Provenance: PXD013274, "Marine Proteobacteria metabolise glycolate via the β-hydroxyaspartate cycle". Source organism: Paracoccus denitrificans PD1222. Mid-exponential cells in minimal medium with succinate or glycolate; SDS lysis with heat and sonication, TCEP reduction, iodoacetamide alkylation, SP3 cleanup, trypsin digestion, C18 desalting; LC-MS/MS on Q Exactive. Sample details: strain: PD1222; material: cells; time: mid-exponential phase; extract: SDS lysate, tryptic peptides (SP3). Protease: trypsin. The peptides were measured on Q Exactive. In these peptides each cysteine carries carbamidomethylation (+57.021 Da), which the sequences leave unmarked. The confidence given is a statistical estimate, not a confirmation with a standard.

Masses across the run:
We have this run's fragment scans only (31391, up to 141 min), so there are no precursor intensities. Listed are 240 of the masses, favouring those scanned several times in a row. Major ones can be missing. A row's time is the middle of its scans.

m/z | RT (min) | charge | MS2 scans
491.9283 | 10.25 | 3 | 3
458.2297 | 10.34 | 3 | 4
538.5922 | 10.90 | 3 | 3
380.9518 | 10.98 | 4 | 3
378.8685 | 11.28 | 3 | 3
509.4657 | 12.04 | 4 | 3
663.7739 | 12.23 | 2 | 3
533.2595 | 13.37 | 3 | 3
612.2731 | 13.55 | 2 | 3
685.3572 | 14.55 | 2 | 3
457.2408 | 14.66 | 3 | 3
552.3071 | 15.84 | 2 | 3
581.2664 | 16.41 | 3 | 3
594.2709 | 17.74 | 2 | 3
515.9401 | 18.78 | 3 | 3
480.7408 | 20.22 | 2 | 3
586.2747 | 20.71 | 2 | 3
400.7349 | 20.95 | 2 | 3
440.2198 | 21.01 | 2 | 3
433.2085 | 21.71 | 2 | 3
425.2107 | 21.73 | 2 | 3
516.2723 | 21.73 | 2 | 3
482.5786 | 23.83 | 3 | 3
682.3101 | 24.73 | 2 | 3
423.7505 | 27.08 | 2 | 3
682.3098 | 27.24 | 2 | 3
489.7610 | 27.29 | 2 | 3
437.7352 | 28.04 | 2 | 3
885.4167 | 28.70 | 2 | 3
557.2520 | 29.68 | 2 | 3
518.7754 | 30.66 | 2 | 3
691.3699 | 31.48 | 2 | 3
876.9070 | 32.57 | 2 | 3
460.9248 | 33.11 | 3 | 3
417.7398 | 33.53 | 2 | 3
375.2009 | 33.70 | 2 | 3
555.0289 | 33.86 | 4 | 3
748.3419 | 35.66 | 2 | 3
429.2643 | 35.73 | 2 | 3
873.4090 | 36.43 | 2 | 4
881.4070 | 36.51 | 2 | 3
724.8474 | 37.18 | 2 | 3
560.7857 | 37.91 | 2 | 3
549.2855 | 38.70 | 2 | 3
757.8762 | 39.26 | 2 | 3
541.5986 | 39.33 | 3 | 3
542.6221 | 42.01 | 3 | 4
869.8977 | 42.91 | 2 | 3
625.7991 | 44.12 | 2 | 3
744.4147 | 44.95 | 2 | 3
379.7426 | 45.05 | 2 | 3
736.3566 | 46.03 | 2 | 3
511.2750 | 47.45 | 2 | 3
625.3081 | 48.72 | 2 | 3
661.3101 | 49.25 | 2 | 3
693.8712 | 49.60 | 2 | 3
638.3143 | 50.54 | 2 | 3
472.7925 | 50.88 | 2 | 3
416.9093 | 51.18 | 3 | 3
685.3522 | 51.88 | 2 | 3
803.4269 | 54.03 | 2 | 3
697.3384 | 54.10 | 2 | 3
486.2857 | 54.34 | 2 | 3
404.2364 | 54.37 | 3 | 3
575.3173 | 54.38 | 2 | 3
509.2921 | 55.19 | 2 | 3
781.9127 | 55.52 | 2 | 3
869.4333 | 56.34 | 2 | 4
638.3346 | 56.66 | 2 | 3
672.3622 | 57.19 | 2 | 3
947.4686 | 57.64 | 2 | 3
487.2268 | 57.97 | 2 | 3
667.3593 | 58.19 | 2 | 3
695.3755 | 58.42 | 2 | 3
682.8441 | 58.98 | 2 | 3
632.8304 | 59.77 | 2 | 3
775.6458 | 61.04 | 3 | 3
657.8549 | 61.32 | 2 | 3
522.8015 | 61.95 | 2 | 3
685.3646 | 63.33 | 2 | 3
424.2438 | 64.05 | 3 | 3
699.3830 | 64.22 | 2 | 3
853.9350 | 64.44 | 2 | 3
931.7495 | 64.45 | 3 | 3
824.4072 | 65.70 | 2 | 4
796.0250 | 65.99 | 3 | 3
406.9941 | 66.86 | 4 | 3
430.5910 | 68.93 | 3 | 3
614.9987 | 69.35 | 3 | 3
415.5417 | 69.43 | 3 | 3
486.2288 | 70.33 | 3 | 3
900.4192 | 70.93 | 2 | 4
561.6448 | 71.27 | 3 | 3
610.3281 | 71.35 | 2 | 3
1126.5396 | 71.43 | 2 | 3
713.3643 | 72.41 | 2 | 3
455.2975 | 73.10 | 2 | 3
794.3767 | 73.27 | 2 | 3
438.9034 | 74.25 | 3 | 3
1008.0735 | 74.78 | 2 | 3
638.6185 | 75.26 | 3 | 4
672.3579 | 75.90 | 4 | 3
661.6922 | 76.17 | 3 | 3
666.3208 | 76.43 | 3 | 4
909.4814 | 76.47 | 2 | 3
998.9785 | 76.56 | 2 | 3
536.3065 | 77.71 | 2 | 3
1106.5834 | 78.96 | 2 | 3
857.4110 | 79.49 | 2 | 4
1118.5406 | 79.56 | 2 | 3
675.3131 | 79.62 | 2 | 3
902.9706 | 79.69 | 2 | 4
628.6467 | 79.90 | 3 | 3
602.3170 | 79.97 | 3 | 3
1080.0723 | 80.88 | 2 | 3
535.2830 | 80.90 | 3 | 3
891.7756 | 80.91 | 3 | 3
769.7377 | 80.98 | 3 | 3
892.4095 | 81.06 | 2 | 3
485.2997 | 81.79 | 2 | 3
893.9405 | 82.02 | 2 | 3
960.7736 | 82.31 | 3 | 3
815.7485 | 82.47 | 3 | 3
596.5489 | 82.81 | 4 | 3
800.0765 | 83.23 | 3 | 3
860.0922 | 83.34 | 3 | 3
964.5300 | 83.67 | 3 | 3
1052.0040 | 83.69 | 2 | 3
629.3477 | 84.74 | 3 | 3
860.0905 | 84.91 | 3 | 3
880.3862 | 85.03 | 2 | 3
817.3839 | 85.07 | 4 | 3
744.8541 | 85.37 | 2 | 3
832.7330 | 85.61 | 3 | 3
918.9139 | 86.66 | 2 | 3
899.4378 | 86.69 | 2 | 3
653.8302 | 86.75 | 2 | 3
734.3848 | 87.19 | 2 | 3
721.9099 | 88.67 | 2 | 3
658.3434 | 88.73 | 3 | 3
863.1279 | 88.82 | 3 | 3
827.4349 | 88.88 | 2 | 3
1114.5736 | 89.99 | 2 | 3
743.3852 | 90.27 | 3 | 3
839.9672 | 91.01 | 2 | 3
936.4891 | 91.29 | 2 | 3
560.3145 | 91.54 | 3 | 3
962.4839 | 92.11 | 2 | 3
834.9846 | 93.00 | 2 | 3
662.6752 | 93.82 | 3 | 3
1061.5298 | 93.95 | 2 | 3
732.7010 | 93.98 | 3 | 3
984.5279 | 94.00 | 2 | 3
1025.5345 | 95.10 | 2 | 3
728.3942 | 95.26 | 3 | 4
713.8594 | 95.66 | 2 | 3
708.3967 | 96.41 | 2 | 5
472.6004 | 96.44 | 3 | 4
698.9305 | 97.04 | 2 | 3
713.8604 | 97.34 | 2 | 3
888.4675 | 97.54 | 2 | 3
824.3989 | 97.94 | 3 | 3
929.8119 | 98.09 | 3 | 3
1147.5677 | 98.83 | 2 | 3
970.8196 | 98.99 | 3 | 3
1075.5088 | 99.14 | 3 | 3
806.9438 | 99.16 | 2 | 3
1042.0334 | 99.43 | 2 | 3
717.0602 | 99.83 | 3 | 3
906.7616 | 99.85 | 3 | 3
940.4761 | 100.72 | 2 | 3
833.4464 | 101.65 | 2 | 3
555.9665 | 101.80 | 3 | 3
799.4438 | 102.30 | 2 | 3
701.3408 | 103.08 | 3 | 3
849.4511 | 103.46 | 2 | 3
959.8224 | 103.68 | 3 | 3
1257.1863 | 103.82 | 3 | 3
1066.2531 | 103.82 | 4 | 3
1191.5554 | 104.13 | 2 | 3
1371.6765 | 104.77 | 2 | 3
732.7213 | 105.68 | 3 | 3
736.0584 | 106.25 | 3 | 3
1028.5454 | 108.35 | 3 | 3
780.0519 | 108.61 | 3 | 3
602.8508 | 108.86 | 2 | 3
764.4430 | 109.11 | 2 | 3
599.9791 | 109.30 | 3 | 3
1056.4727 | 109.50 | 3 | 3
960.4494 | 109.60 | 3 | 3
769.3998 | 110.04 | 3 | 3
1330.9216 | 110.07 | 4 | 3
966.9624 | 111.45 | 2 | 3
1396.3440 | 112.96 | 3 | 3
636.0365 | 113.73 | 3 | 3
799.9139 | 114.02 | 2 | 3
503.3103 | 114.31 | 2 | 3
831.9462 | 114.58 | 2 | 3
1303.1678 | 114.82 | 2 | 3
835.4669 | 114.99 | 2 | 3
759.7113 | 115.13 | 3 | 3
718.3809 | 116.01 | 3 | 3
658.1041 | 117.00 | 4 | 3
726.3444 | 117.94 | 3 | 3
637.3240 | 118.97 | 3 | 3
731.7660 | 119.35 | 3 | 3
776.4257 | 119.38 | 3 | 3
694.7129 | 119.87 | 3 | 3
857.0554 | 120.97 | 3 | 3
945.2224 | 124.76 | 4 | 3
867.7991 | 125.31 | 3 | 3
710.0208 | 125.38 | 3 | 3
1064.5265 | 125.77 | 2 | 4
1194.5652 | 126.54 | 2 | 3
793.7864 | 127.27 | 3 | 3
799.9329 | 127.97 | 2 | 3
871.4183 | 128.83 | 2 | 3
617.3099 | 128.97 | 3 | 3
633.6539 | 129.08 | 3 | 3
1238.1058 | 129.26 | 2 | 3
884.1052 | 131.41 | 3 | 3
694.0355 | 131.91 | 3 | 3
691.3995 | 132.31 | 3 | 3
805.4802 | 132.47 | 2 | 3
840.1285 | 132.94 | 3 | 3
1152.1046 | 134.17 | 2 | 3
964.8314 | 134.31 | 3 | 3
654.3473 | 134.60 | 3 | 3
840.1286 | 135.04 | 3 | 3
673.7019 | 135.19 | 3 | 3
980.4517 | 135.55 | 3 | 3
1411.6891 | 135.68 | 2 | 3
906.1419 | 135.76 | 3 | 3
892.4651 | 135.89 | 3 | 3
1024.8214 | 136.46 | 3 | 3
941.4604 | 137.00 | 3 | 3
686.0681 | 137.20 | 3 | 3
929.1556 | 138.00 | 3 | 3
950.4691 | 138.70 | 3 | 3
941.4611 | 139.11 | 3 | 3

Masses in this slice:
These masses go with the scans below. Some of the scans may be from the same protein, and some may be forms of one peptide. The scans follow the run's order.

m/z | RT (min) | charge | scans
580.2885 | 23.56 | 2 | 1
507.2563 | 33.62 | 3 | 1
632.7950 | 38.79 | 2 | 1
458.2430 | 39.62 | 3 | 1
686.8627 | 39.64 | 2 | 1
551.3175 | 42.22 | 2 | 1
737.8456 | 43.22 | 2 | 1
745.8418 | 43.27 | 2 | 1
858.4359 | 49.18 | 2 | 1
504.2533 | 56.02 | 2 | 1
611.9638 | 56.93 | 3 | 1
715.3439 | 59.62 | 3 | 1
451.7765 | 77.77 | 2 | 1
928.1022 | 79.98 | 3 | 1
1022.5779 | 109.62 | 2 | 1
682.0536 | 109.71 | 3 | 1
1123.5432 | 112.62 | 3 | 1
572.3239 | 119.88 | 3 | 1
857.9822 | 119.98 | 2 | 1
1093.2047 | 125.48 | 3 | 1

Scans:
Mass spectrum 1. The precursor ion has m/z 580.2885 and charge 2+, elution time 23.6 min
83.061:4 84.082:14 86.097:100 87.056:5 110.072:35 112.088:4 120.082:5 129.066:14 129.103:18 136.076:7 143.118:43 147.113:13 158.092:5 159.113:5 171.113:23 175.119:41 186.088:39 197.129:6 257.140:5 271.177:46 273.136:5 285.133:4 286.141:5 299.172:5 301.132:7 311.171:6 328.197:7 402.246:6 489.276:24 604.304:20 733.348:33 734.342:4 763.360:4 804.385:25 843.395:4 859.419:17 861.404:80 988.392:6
Assigned peaks: 86.097 imm L/I, 112.088 imm R-17, 129.066 b2, 143.118 GL-28 internal, 158.092 a3, 171.113 GL internal, 175.119 y1, 186.088 b3, 271.177 y2-17, 299.172 b4, 328.197 y3-17, 402.246 y4, 489.276 y5, 604.304 y6, 733.348 y7, 804.385 y8, 843.395 y9-18, 861.404 y9
Sequence: AGGLGAEDSGGIR
Probability correct: 99%
From: HTH-type transcriptional regulator BhcR (bhcR, A1B8Z4)

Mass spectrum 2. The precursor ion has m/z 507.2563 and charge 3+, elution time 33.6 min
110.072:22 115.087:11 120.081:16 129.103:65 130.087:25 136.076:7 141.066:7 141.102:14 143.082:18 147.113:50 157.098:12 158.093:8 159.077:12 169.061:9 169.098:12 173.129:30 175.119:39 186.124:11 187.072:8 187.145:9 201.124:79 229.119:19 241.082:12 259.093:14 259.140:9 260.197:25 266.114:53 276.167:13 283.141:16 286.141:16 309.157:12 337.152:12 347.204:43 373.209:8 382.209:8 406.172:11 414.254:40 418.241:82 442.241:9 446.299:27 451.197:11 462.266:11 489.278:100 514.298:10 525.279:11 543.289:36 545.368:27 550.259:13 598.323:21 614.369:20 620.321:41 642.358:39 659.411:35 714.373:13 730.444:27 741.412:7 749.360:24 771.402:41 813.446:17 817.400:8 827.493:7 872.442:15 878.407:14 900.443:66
Assigned peaks: 158.093 y1-17, 175.119 y1, 259.140 y2-17, 276.167 y2, 347.204 y3, 418.241 y4, 442.241 b4, 489.278 y5, 525.279 b5-18, 543.289 b5, 620.321 y6, 642.358 b6, 749.360 y7, 771.402 b7, 878.407 y8, 900.443 b8
Sequence: VRGETVEEMAAATR
Probability correct: 99%
From: Anthranilate phosphoribosyltransferase (trpD, A1B3Y5)
Likely also present: EGPANVSVIK/2 at m/z 507.29, with 147.113 y1, 187.072 b2, 260.197 y2, 446.299 y4, 545.368 y5, 659.411 y6, 730.444 y7

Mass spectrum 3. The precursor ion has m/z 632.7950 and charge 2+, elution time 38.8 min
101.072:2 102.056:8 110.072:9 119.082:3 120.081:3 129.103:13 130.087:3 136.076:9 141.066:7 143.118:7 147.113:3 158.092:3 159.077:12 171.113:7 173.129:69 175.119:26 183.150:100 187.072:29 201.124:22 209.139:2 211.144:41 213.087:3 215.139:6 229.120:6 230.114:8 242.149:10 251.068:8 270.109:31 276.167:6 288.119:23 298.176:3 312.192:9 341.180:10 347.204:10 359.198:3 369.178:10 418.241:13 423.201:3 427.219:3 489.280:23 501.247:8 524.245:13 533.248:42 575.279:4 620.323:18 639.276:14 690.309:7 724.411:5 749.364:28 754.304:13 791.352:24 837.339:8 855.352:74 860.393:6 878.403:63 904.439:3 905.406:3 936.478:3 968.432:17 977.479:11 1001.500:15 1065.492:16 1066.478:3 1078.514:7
Compared with scan 2, this peptide measures about 255.17 Da lighter. The peaks in common include scan 2's y1, y2, y3, y4, y5, y6, y7 and y8. Moved by the same mass: that scan's b4 to 187.072 (b2 here), b5 to 288.119 (b3 here).
Assigned peaks: 102.056 imm E, 158.092 y1-17, 159.077 a2, 175.119 y1, 187.072 b2, 270.109 b3-18, 276.167 y2, 288.119 b3, 347.204 y3, 369.178 b4-18, 418.241 y4, 489.280 y5, 620.323 y6, 749.364 y7, 860.393 y8-18, 878.403 y8, 977.479 y9, 1078.514 y10
Sequence: GETVEEMAAATR
Probability correct: 99%
From: Anthranilate phosphoribosyltransferase (trpD, A1B3Y5)
Likely also present: SLPITDTDM(ox)TR/2 at m/z 633.31, with 201.124 b2, 298.176 b3, 423.201 y3, 639.276 y5, 754.304 y6, 855.352 y7, 968.432 y8, 1065.492 y9

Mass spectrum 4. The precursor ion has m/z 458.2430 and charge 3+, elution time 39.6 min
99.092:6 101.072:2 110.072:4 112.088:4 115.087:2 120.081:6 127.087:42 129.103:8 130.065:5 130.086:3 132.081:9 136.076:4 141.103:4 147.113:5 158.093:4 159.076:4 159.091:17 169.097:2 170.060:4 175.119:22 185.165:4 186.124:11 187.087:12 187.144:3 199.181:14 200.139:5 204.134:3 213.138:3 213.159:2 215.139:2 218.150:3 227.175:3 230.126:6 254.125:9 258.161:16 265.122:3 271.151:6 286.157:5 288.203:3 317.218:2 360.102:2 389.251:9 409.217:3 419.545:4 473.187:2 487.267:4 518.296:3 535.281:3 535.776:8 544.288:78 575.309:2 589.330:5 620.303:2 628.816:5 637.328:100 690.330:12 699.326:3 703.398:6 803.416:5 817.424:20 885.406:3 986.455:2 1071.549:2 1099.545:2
Assigned peaks: 112.088 imm R-17, 158.093 y1-17, 159.091 imm W, 175.119 y1, 186.124 y3-18^2, 187.144 TL-28 internal, 215.139 TL internal, 258.161 a2, 271.151 NR internal, 286.157 b2, 288.203 y2, 389.251 y3, 409.217 y7^2, 487.267 y8^2, 518.296 y4, 535.281 y9-18^2, 535.776 y9-17^2, 544.288 y9^2, 589.330 y5, 628.816 y10-17^2, 637.328 y10^2, 817.424 y7
Sequence: VWNRPMAETLR
Probability correct: 99%
From: Anthranilate phosphoribosyltransferase (trpD, A1B3Y5)

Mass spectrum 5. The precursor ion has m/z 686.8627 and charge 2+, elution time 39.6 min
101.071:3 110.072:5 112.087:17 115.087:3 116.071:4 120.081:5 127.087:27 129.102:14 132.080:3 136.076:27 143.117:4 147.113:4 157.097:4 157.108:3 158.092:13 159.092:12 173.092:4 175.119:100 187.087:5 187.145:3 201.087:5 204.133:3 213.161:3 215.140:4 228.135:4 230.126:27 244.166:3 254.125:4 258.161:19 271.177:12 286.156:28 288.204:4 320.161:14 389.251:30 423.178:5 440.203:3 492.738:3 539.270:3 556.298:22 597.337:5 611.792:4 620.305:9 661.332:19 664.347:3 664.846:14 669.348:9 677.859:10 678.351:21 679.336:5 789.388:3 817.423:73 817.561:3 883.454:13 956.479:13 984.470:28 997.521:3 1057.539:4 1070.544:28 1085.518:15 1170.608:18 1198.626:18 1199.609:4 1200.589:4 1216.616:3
Same neutral mass as scan 4, at another charge and at about the same time. Shared peaks include scan 4's b2, y1, y2, y3 and y7.
Assigned peaks: 112.087 imm R-17, 157.108 y1-18, 158.092 y1-17, 159.092 imm W, 173.092 AE-28 internal, 175.119 y1, 187.145 TL-28 internal, 201.087 AE internal, 215.140 TL internal, 258.161 a2, 271.177 y2-17, 286.156 b2, 288.204 y2, 389.251 y3, 492.738 b8^2, 539.270 b4-17, 556.298 b4, 677.859 prec-18^2, 678.351 prec-17^2, 817.423 y7, 956.479 a8, 984.470 b8, 1070.544 y9-17, 1085.518 b9
Sequence: VWNRPMAETLR
Probability correct: 99%
From: Anthranilate phosphoribosyltransferase (trpD, A1B3Y5)

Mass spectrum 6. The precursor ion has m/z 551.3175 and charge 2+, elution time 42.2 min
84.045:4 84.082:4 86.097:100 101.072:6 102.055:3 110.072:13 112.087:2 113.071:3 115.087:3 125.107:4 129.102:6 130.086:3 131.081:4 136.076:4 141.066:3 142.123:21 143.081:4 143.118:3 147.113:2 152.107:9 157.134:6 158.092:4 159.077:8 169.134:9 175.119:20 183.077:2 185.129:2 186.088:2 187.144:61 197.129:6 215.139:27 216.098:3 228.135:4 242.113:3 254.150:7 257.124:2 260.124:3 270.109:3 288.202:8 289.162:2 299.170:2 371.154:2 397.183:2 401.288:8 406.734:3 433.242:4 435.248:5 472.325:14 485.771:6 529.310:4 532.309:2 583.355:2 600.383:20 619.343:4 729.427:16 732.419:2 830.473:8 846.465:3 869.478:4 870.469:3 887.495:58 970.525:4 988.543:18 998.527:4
Assigned peaks: 84.045 imm E-18, 86.097 imm L/I, 101.072 imm Q, 102.055 imm E, 112.087 imm R-17, 131.081 TG-28 internal, 141.066 TG-18 internal, 157.134 AL-28 internal, 158.092 y1-17, 159.077 TG internal, 175.119 y1, 185.129 AL internal, 187.144 a2, 197.129 b2-18, 215.139 b2, 242.113 TGT-18 internal, 254.150 b3-18, 260.124 TGT internal, 288.202 y2, 401.288 y3, 406.734 y7-18^2, 435.248 y8-18^2, 472.325 y4, 485.771 y9-18^2, 583.355 y5-17, 600.383 y5, 729.427 y6, 830.473 y7, 869.478 y8-18, 870.469 y8-17, 887.495 y8, 970.525 y9-18, 988.543 y9
Sequence: LTGTEQALLR
Probability correct: 99%
From: Two component transcriptional regulator, winged helix family (Pden_2600, A1B593)

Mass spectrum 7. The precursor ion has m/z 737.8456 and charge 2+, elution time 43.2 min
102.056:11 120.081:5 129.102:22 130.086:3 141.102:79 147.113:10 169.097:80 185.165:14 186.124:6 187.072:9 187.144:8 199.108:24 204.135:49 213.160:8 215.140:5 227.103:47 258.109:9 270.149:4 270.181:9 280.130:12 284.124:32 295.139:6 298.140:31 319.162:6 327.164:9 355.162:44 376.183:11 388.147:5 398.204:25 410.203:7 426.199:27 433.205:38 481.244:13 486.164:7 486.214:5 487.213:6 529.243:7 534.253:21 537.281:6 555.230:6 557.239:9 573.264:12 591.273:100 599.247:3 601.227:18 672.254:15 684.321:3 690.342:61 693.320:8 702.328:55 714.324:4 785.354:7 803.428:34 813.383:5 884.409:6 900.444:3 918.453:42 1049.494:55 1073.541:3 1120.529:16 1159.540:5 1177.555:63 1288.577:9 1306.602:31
Assigned peaks: 102.056 imm E, 129.102 y1-18, 130.086 y1-17, 141.102 a2, 147.113 y1, 169.097 b2, 185.165 IV-28 internal, 186.124 y2-18, 187.072 EG internal, 199.108 PE-28 internal, 204.135 y2, 213.160 IV internal, 227.103 PE internal, 258.109 EGA internal, 270.181 IVG internal, 280.130 b3-18, 284.124 PEG internal, 298.140 b3, 319.162 y3, 327.164 a4, 355.162 b4, 376.183 y4, 398.204 a5, 426.199 b5, 433.205 y5, 529.243 a6, 534.253 y6, 557.239 b6, 573.264 y7-18, 591.273 y7, 601.227 PEGAMD internal, 690.342 y8, 693.320 y15-18^2, 702.328 y15^2, 785.354 b8, 803.428 y9, 900.444 y10-18, 918.453 y10, 1049.494 y11, 1120.529 y12, 1159.540 y13-18, 1177.555 y13, 1288.577 y14-18, 1306.602 y14
Sequence: APEGAMDIVGTGGDGK
Probability correct: 99%
From: Anthranilate phosphoribosyltransferase (trpD, A1B3Y5)

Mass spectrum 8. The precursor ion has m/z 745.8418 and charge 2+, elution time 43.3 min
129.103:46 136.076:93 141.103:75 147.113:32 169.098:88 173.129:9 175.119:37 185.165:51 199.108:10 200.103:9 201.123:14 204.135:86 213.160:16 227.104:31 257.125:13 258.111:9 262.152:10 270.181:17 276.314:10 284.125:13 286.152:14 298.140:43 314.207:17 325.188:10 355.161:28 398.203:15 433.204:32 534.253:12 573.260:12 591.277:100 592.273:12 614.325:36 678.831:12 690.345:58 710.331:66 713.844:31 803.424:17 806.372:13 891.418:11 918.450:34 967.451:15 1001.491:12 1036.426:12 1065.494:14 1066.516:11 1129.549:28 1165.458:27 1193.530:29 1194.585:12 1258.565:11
Relative to scan 7, the neutral mass is about 15.99 Da heavier. The peaks in common include scan 7's y1, y2, y5, y6, y7, y8, y9 and y10. Moved by the same mass, divided by the ion's charge: that scan's y11 to 1065.494, y13 to 1193.530, y15^2 to 710.331.
Assigned peaks: 129.103 y1-18, 141.103 a2, 147.113 y1, 169.098 b2, 185.165 IV-28 internal, 199.108 PE-28 internal, 204.135 y2, 213.160 IV internal, 227.104 PE internal, 258.111 EGA internal, 270.181 IVG internal, 284.125 PEG internal, 298.140 b3, 355.161 b4, 433.204 y5, 534.253 y6, 573.260 y7-18, 591.277 y7, 690.345 y8, 710.331 y15^2, 713.844 prec-64^2, 803.424 y9, 918.450 y10, 1001.491 y11-64, 1065.494 y11, 1129.549 y13-64, 1193.530 y13
Sequence: APEGAM(ox)DIVGTGGDGK
Probability correct: 99%
From: Anthranilate phosphoribosyltransferase (trpD, A1B3Y5)

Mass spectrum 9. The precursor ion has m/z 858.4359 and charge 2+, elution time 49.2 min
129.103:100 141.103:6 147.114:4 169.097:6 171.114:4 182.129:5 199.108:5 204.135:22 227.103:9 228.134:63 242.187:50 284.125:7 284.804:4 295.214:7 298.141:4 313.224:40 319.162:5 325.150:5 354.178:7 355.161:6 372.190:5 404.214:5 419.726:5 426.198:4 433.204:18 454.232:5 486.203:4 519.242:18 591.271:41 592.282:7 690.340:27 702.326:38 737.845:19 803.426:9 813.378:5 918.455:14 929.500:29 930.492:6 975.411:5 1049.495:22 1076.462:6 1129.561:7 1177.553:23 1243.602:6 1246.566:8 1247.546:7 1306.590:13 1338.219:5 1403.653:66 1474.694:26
Compared with scan 7, the neutral mass is about 241.18 Da heavier. Recurring here: that scan's y7, y8, y9, y10, y11, y13, y14 and y15^2.
Assigned peaks: 129.103 y1-18, 141.103 AP-28 internal, 147.114 y1, 169.097 AP internal, 199.108 PE-28 internal, 204.135 y2, 227.103 PE internal, 242.187 b2, 284.125 PEG internal, 295.214 b3-18, 298.141 APE internal, 313.224 b3, 319.162 y3, 355.161 APEG internal, 433.204 y5, 486.203 PEGAM internal, 591.271 y7, 690.340 y8, 702.326 y15^2, 737.845 y16^2, 803.426 y9, 918.455 y10, 1049.495 y11, 1177.553 y13, 1306.590 y14, 1403.653 y15, 1474.694 y16
Sequence: IKAPEGAMDIVGTGGDGK
Probability correct: 99%
From: Anthranilate phosphoribosyltransferase (trpD, A1B3Y5)

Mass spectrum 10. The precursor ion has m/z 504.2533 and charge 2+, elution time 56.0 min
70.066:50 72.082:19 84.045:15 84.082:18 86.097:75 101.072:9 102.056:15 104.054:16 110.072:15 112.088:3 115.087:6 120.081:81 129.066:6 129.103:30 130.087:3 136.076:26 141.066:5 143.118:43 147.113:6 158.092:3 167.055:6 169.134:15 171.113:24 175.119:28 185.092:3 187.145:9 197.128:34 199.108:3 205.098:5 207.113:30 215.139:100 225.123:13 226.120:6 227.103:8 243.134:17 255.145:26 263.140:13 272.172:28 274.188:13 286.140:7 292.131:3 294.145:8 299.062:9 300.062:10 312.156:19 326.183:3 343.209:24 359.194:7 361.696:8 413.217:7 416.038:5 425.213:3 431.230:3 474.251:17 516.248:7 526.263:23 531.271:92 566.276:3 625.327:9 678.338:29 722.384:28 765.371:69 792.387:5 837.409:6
Assigned peaks: 70.066 imm P, 84.045 imm E-18, 86.097 imm L/I, 102.056 a1, 104.054 imm M, 112.088 imm R-17, 120.081 imm F, 158.092 y1-17, 175.119 y1, 205.098 FG internal, 215.139 a2, 225.123 b2-18, 243.134 b2, 255.145 y2-17, 272.172 y2, 292.131 SFG internal, 312.156 b3-18, 326.183 y3-17, 343.209 y3, 474.251 y4, 516.248 b5-18, 531.271 y5, 678.338 y6, 765.371 y7
Sequence: ELSFGMAPR
Probability correct: 99%
From: HTH-type transcriptional regulator BhcR (bhcR, A1B8Z4)

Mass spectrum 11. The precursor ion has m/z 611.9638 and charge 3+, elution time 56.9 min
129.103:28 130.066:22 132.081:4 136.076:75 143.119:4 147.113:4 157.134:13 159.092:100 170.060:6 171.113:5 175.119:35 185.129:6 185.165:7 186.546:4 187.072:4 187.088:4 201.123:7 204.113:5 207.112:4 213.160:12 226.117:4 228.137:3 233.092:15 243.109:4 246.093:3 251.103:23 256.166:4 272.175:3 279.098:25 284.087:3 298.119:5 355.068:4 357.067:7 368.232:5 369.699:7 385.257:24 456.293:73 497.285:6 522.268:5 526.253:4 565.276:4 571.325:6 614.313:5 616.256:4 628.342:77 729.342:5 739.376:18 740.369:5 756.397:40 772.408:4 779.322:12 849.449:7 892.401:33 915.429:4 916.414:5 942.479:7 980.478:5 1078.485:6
Assigned peaks: 136.076 imm Y, 159.092 imm W, 175.119 y1, 187.072 DA internal, 251.103 a2, 279.098 b2, 368.232 y3-17, 369.699 y7-18^2, 385.257 y3, 456.293 y4, 571.325 y5, 628.342 y6, 739.376 y7-17, 756.397 y7, 779.322 b7, 892.401 b8, 942.479 y8, 1078.485 b9
Sequence: YDADKGELWQGDAPLR
Probability correct: 99%
From: Two component transcriptional regulator, winged helix family (Pden_2600, A1B593)

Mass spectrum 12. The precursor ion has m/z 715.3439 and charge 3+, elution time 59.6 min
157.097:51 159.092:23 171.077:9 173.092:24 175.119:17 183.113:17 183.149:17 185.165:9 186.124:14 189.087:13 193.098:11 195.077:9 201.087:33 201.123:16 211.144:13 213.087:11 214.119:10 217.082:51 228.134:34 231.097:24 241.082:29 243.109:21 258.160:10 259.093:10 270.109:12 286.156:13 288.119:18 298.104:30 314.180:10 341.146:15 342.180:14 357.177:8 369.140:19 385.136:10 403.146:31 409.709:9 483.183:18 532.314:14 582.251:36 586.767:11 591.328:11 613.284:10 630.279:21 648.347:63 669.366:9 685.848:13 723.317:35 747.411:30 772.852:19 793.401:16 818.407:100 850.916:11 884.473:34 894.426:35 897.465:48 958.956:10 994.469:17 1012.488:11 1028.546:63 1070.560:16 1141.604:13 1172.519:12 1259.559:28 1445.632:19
Assigned peaks: 157.097 b2, 159.092 imm W, 175.119 y1, 228.134 b3, 270.109 AES-18 internal, 288.119 AES internal, 357.177 b4, 403.146 AESD internal, 591.328 y5, 648.347 y6, 685.848 y12^2, 747.411 y7, 793.401 y14^2, 850.916 y15^2, 884.473 y8, 894.426 y16^2, 958.956 y17^2, 994.469 y18^2, 1070.560 y9, 1141.604 y10
Sequence: GVAESDSQTQAWHVGPTAFR
Probability correct: 99%
From: HTH-type transcriptional regulator BhcR (bhcR, A1B8Z4)
Likely also present: EEGANVVWSCDPMHGNTIK/3 at m/z 715.32, with 259.093 b2, 532.314 y5, 669.366 y6, 897.465 y8, 1012.488 y9, 1172.519 y10, 1259.559 y11, 1445.632 y12

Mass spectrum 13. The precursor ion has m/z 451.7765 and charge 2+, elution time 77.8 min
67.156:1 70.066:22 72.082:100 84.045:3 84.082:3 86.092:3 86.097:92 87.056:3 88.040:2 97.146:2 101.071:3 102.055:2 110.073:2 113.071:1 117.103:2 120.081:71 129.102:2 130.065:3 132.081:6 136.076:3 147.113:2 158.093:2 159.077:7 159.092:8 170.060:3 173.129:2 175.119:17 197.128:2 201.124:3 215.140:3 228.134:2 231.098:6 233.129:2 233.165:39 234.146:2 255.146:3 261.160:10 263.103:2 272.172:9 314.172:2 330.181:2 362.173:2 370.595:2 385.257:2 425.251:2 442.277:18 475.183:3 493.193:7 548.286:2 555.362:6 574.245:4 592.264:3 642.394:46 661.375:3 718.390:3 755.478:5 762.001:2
Assigned peaks: 70.066 imm P, 86.097 imm L/I, 120.081 imm F, 158.093 y1-17, 173.129 LS-28 internal, 175.119 y1, 201.124 LS internal, 233.165 a2, 261.160 b2, 330.181 b3-18, 385.257 y3, 425.251 y4-17, 442.277 y4, 555.362 y5, 642.394 y6, 755.478 y7
Sequence: FLSLGPLR
Probability correct: 95%
From: Two component transcriptional regulator, winged helix family (Pden_2600, A1B593)

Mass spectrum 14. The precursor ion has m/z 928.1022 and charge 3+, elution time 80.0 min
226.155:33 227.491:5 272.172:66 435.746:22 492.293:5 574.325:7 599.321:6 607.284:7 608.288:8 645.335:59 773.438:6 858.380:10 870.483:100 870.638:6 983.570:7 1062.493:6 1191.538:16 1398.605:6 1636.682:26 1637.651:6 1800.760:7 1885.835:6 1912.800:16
Assigned peaks: 226.155 PK internal, 272.172 y2, 435.746 y7^2, 492.293 y8^2, 599.321 PKPFE internal, 645.335 y5, 773.438 y6, 858.380 b8, 870.483 y7, 983.570 y8, 1062.493 b10, 1191.538 b11, 1636.682 b16, 1912.800 b18
Sequence: GETGDRIEGFESGADDYLPKPFEPR
Probability correct: 90%
From: Two component transcriptional regulator, winged helix family (Pden_2600, A1B593)

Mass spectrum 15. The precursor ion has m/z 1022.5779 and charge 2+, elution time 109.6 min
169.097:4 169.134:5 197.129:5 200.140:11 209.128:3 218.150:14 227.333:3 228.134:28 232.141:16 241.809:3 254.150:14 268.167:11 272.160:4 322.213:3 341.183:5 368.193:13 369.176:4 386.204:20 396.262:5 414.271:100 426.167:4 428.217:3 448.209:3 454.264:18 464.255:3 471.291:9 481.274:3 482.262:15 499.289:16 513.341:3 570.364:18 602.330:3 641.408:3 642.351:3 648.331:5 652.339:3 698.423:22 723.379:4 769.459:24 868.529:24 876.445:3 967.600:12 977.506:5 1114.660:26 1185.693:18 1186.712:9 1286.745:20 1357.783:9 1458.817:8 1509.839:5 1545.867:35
Assigned peaks: 169.134 VP-28 internal, 197.129 VP internal, 200.140 y2-18, 218.150 y2, 228.134 LN internal, 254.150 b3-18, 268.167 PVA internal, 272.160 b3, 368.193 b4-18, 369.176 b4-17, 386.204 b4, 396.262 y4-18, 414.271 y4, 471.291 a5, 481.274 b5-18, 482.262 b5-17, 499.289 b5, 513.341 y5, 570.364 y6, 641.408 y7, 698.423 y8, 769.459 y9, 868.529 y10, 967.600 y11, 1114.660 y12, 1185.693 y13, 1286.745 y14, 1357.783 y15, 1458.817 y16, 1545.867 y17
Sequence: GTLNISTATAFVVAGAGVPVAK
Probability correct: 99%
From: Anthranilate phosphoribosyltransferase (trpD, A1B3Y5)

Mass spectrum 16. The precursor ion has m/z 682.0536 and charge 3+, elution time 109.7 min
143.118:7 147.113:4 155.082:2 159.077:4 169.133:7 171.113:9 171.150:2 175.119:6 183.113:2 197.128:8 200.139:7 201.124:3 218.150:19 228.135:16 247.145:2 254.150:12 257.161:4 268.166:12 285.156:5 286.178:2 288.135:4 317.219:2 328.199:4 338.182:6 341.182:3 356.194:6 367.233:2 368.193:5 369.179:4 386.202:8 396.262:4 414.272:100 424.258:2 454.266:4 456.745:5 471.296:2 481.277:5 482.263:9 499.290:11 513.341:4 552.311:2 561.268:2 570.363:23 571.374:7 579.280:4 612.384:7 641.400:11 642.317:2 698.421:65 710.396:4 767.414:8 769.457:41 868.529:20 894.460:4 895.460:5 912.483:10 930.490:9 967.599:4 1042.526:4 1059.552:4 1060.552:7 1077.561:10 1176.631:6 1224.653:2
Same neutral mass as scan 15, at another charge and at about the same time. Recurring here: scan 15's y4, y5, y6, y7, y8, y9, y10 and y11.
Assigned peaks: 143.118 VA-28 internal, 147.113 y1, 159.077 b2, 169.133 VP-28 internal, 171.113 VA internal, 197.128 VP internal, 200.139 y2-18, 201.124 y2-17, 218.150 y2, 228.135 LN internal, 247.145 FV internal, 254.150 b3-18, 268.166 PVA internal, 285.156 GAGV internal, 317.219 y3, 367.233 VPVA internal, 368.193 b4-18, 369.179 b4-17, 386.202 b4, 396.262 y4-18, 414.272 y4, 471.296 a5, 481.277 b5-18, 482.263 b5-17, 499.290 b5, 513.341 y5, 570.363 y6, 641.400 y7, 698.421 y8, 769.457 y9, 868.529 y10, 912.483 b10-18, 930.490 b10, 967.599 y11, 1059.552 b11-18, 1077.561 b11, 1176.631 b12
Sequence: GTLNISTATAFVVAGAGVPVAK
Probability correct: 99%
From: Anthranilate phosphoribosyltransferase (trpD, A1B3Y5)

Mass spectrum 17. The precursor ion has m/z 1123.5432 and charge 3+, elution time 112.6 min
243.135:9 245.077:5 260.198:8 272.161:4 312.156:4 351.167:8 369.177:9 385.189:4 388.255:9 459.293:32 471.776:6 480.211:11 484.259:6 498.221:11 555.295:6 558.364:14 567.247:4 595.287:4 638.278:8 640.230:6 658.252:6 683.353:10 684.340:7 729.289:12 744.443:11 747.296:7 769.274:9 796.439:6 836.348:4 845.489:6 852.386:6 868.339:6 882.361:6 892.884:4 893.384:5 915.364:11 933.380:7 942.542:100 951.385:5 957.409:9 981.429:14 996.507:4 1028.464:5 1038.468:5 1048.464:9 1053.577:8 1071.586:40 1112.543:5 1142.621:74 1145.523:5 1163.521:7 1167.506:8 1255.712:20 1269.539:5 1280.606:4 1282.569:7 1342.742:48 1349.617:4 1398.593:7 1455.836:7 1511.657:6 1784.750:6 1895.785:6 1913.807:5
Assigned peaks: 243.135 b2, 245.077 DE internal, 260.198 y2, 272.161 a3, 369.177 b4-18, 385.189 PTW internal, 388.255 y3, 459.293 y4, 471.776 y8^2, 484.259 PTWV internal, 498.221 b5-18, 555.295 PTWVA internal, 558.364 y5, 658.252 b6-18, 683.353 PTWVAQ internal, 729.289 b7-18, 744.443 y6, 747.296 b7, 845.489 y7, 892.884 b17^2, 893.384 b17^2 M+1, 915.364 b8-18, 933.380 b8, 942.542 y8, 957.409 b18^2, 1028.464 b9-18, 1048.464 b20-18^2, 1053.577 y9-18, 1071.586 y9, 1112.543 y21^2, 1142.621 y10, 1145.523 b10, 1255.712 y11, 1342.742 y12, 1455.836 y13, 1511.657 b14, 1784.750 b17, 1895.785 b18-18, 1913.807 b18
Sequence: ELGSECAWLVHGGDGTDEISIAEPTWVAQLK
Probability correct: 99%
From: Anthranilate phosphoribosyltransferase (trpD, A1B3Y5)

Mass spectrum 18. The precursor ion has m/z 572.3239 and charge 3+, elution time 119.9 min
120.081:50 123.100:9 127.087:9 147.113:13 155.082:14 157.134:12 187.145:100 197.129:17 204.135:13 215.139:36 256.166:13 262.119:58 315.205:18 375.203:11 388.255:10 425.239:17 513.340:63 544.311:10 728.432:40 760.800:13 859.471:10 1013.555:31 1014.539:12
Assigned peaks: 120.081 imm F, 127.087 GP-28 internal, 147.113 y1, 155.082 GP internal, 187.145 a2, 197.129 b2-18, 215.139 b2, 262.119 FN internal, 375.203 IFN internal, 513.340 y5, 728.432 y7, 859.471 y8, 1013.555 y10
Sequence: TIFNLLGPMTNPGLVK
Probability correct: 90%
From: Anthranilate phosphoribosyltransferase (trpD, A1B3Y5)

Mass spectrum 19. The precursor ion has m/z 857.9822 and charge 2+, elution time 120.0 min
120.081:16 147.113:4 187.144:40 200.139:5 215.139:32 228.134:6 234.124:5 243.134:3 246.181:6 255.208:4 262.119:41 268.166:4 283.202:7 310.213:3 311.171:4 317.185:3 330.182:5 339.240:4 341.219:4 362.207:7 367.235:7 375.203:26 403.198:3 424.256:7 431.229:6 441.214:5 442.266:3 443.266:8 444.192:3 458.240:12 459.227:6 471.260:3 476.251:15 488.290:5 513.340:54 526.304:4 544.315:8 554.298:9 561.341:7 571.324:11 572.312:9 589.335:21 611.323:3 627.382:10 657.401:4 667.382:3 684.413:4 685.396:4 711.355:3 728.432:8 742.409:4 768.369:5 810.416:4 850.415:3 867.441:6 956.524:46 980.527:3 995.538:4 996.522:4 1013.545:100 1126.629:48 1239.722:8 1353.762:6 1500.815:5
The same neutral mass as scan 18, in a different charge state and at about the same time. Recurring here: that scan's b2, y1, y5, y7 and y10.
Assigned peaks: 120.081 imm F, 147.113 y1, 187.144 a2, 200.139 NL-28 internal, 215.139 b2, 228.134 NL internal, 234.124 FN-28 internal, 246.181 y2, 262.119 FN internal, 268.166 LGP internal, 341.219 NLL internal, 362.207 b3, 367.235 PGLV internal, 375.203 IFN internal, 444.192 PMTN internal, 458.240 b4-18, 459.227 b4-17, 476.251 b4, 488.290 IFNL internal, 513.340 y5, 561.341 a5, 571.324 b5-18, 572.312 b5-17, 589.335 b5, 627.382 y6, 684.413 b6-18, 685.396 b6-17, 728.432 y7, 742.409 b7-17, 956.524 y9, 995.538 y10-18, 996.522 y10-17, 1013.545 y10, 1126.629 y11, 1239.722 y12, 1353.762 y13, 1500.815 y14
Sequence: TIFNLLGPMTNPGLVK
Probability correct: 99%
From: Anthranilate phosphoribosyltransferase (trpD, A1B3Y5)

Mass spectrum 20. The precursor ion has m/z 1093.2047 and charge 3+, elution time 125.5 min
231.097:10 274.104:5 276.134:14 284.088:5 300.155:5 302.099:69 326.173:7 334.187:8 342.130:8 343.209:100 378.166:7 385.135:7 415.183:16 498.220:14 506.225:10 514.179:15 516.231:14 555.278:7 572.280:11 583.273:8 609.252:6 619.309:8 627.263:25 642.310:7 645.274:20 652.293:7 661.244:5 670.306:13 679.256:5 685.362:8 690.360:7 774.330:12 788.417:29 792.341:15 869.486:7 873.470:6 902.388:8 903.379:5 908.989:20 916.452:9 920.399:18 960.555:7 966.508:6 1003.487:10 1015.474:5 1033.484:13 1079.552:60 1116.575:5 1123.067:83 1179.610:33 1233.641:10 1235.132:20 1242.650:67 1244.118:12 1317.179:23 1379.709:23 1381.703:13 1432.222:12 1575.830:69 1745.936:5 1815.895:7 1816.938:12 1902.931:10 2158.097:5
Assigned peaks: 231.097 TE internal, 274.104 a3, 276.134 FQ internal, 284.088 b3-18, 300.155 GEI internal, 302.099 b3, 334.187 PVH internal, 342.130 PED internal, 343.209 y3, 378.166 TEF internal, 415.183 b4, 498.220 b5-18, 506.225 TEFQ internal, 516.231 b5, 572.280 y6, 583.273 PEDAGL internal, 627.263 b6-18, 645.274 b6, 685.362 y7, 690.360 y13^2, 774.330 b7-18, 788.417 y15^2, 792.341 b7, 869.486 y9, 873.470 y17^2, 902.388 b8-18, 903.379 b8-17, 908.989 y18^2, 920.399 b8, 966.508 y19^2, 1015.474 b9-18, 1033.484 b9, 1079.552 y21^2, 1123.067 y22^2, 1179.610 y23^2, 1235.132 y24-17^2, 1242.650 y12, 1317.179 y25^2, 1379.709 y13, 1381.703 y26^2, 1432.222 y27^2, 1575.830 y15, 1745.936 y17, 2158.097 y21
Sequence: DGEITEFQISPEDAGLPVHPFEAILGGDPAR
Probability correct: 99%
From: Anthranilate phosphoribosyltransferase (trpD, A1B3Y5)

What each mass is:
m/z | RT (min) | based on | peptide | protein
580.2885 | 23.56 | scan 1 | AGGLGAEDSGGIR | bhcR
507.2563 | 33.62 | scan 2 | VRGETVEEMAAATR | trpD
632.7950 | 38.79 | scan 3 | GETVEEMAAATR | trpD
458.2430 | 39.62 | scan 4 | VWNRPMAETLR | trpD
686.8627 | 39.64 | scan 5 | VWNRPMAETLR | trpD
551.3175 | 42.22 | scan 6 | LTGTEQALLR | Two component transcriptional regulator, winged helix family (A1B593)
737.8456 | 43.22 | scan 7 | APEGAMDIVGTGGDGK | trpD
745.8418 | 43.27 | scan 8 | APEGAM(ox)DIVGTGGDGK | trpD
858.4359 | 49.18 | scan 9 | IKAPEGAMDIVGTGGDGK | trpD
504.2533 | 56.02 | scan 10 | ELSFGMAPR | bhcR
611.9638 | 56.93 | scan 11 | YDADKGELWQGDAPLR | Two component transcriptional regulator, winged helix family (A1B593)
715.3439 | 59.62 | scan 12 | GVAESDSQTQAWHVGPTAFR | bhcR
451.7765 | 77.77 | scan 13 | FLSLGPLR | Two component transcriptional regulator, winged helix family (A1B593)
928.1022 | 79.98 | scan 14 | GETGDRIEGFESGADDYLPKPFEPR | Two component transcriptional regulator, winged helix family (A1B593)
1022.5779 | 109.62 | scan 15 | GTLNISTATAFVVAGAGVPVAK | trpD
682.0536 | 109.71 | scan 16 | GTLNISTATAFVVAGAGVPVAK | trpD
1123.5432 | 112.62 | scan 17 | ELGSECAWLVHGGDGTDEISIAEPTWVAQLK | trpD
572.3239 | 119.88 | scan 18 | TIFNLLGPMTNPGLVK | trpD
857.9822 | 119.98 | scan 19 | TIFNLLGPMTNPGLVK | trpD
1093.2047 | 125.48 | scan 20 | DGEITEFQISPEDAGLPVHPFEAILGGDPAR | trpD

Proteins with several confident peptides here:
- Scans 1, 10 and 12: 3 peptides of HTH-type transcriptional regulator BhcR (bhcR, A1B8Z4). These scans cover residues 15-27, 72-91 and 264-272 of its 279 residues.
- Scans 2, 3, 4, 5, 7, 8, 9, 15, 16, 17, 18, 19 and 20: 9 peptides of Anthranilate phosphoribosyltransferase (trpD, A1B3Y5). These scans cover residues 50-63, 72-111, 176-191 and 201-273 of its 345 residues.
- Scans 6, 11, 13 and 14: 4 peptides of Two component transcriptional regulator, winged helix family (Pden_2600, A1B593). These scans cover residues 90-114 and 137-170 of its 239 residues.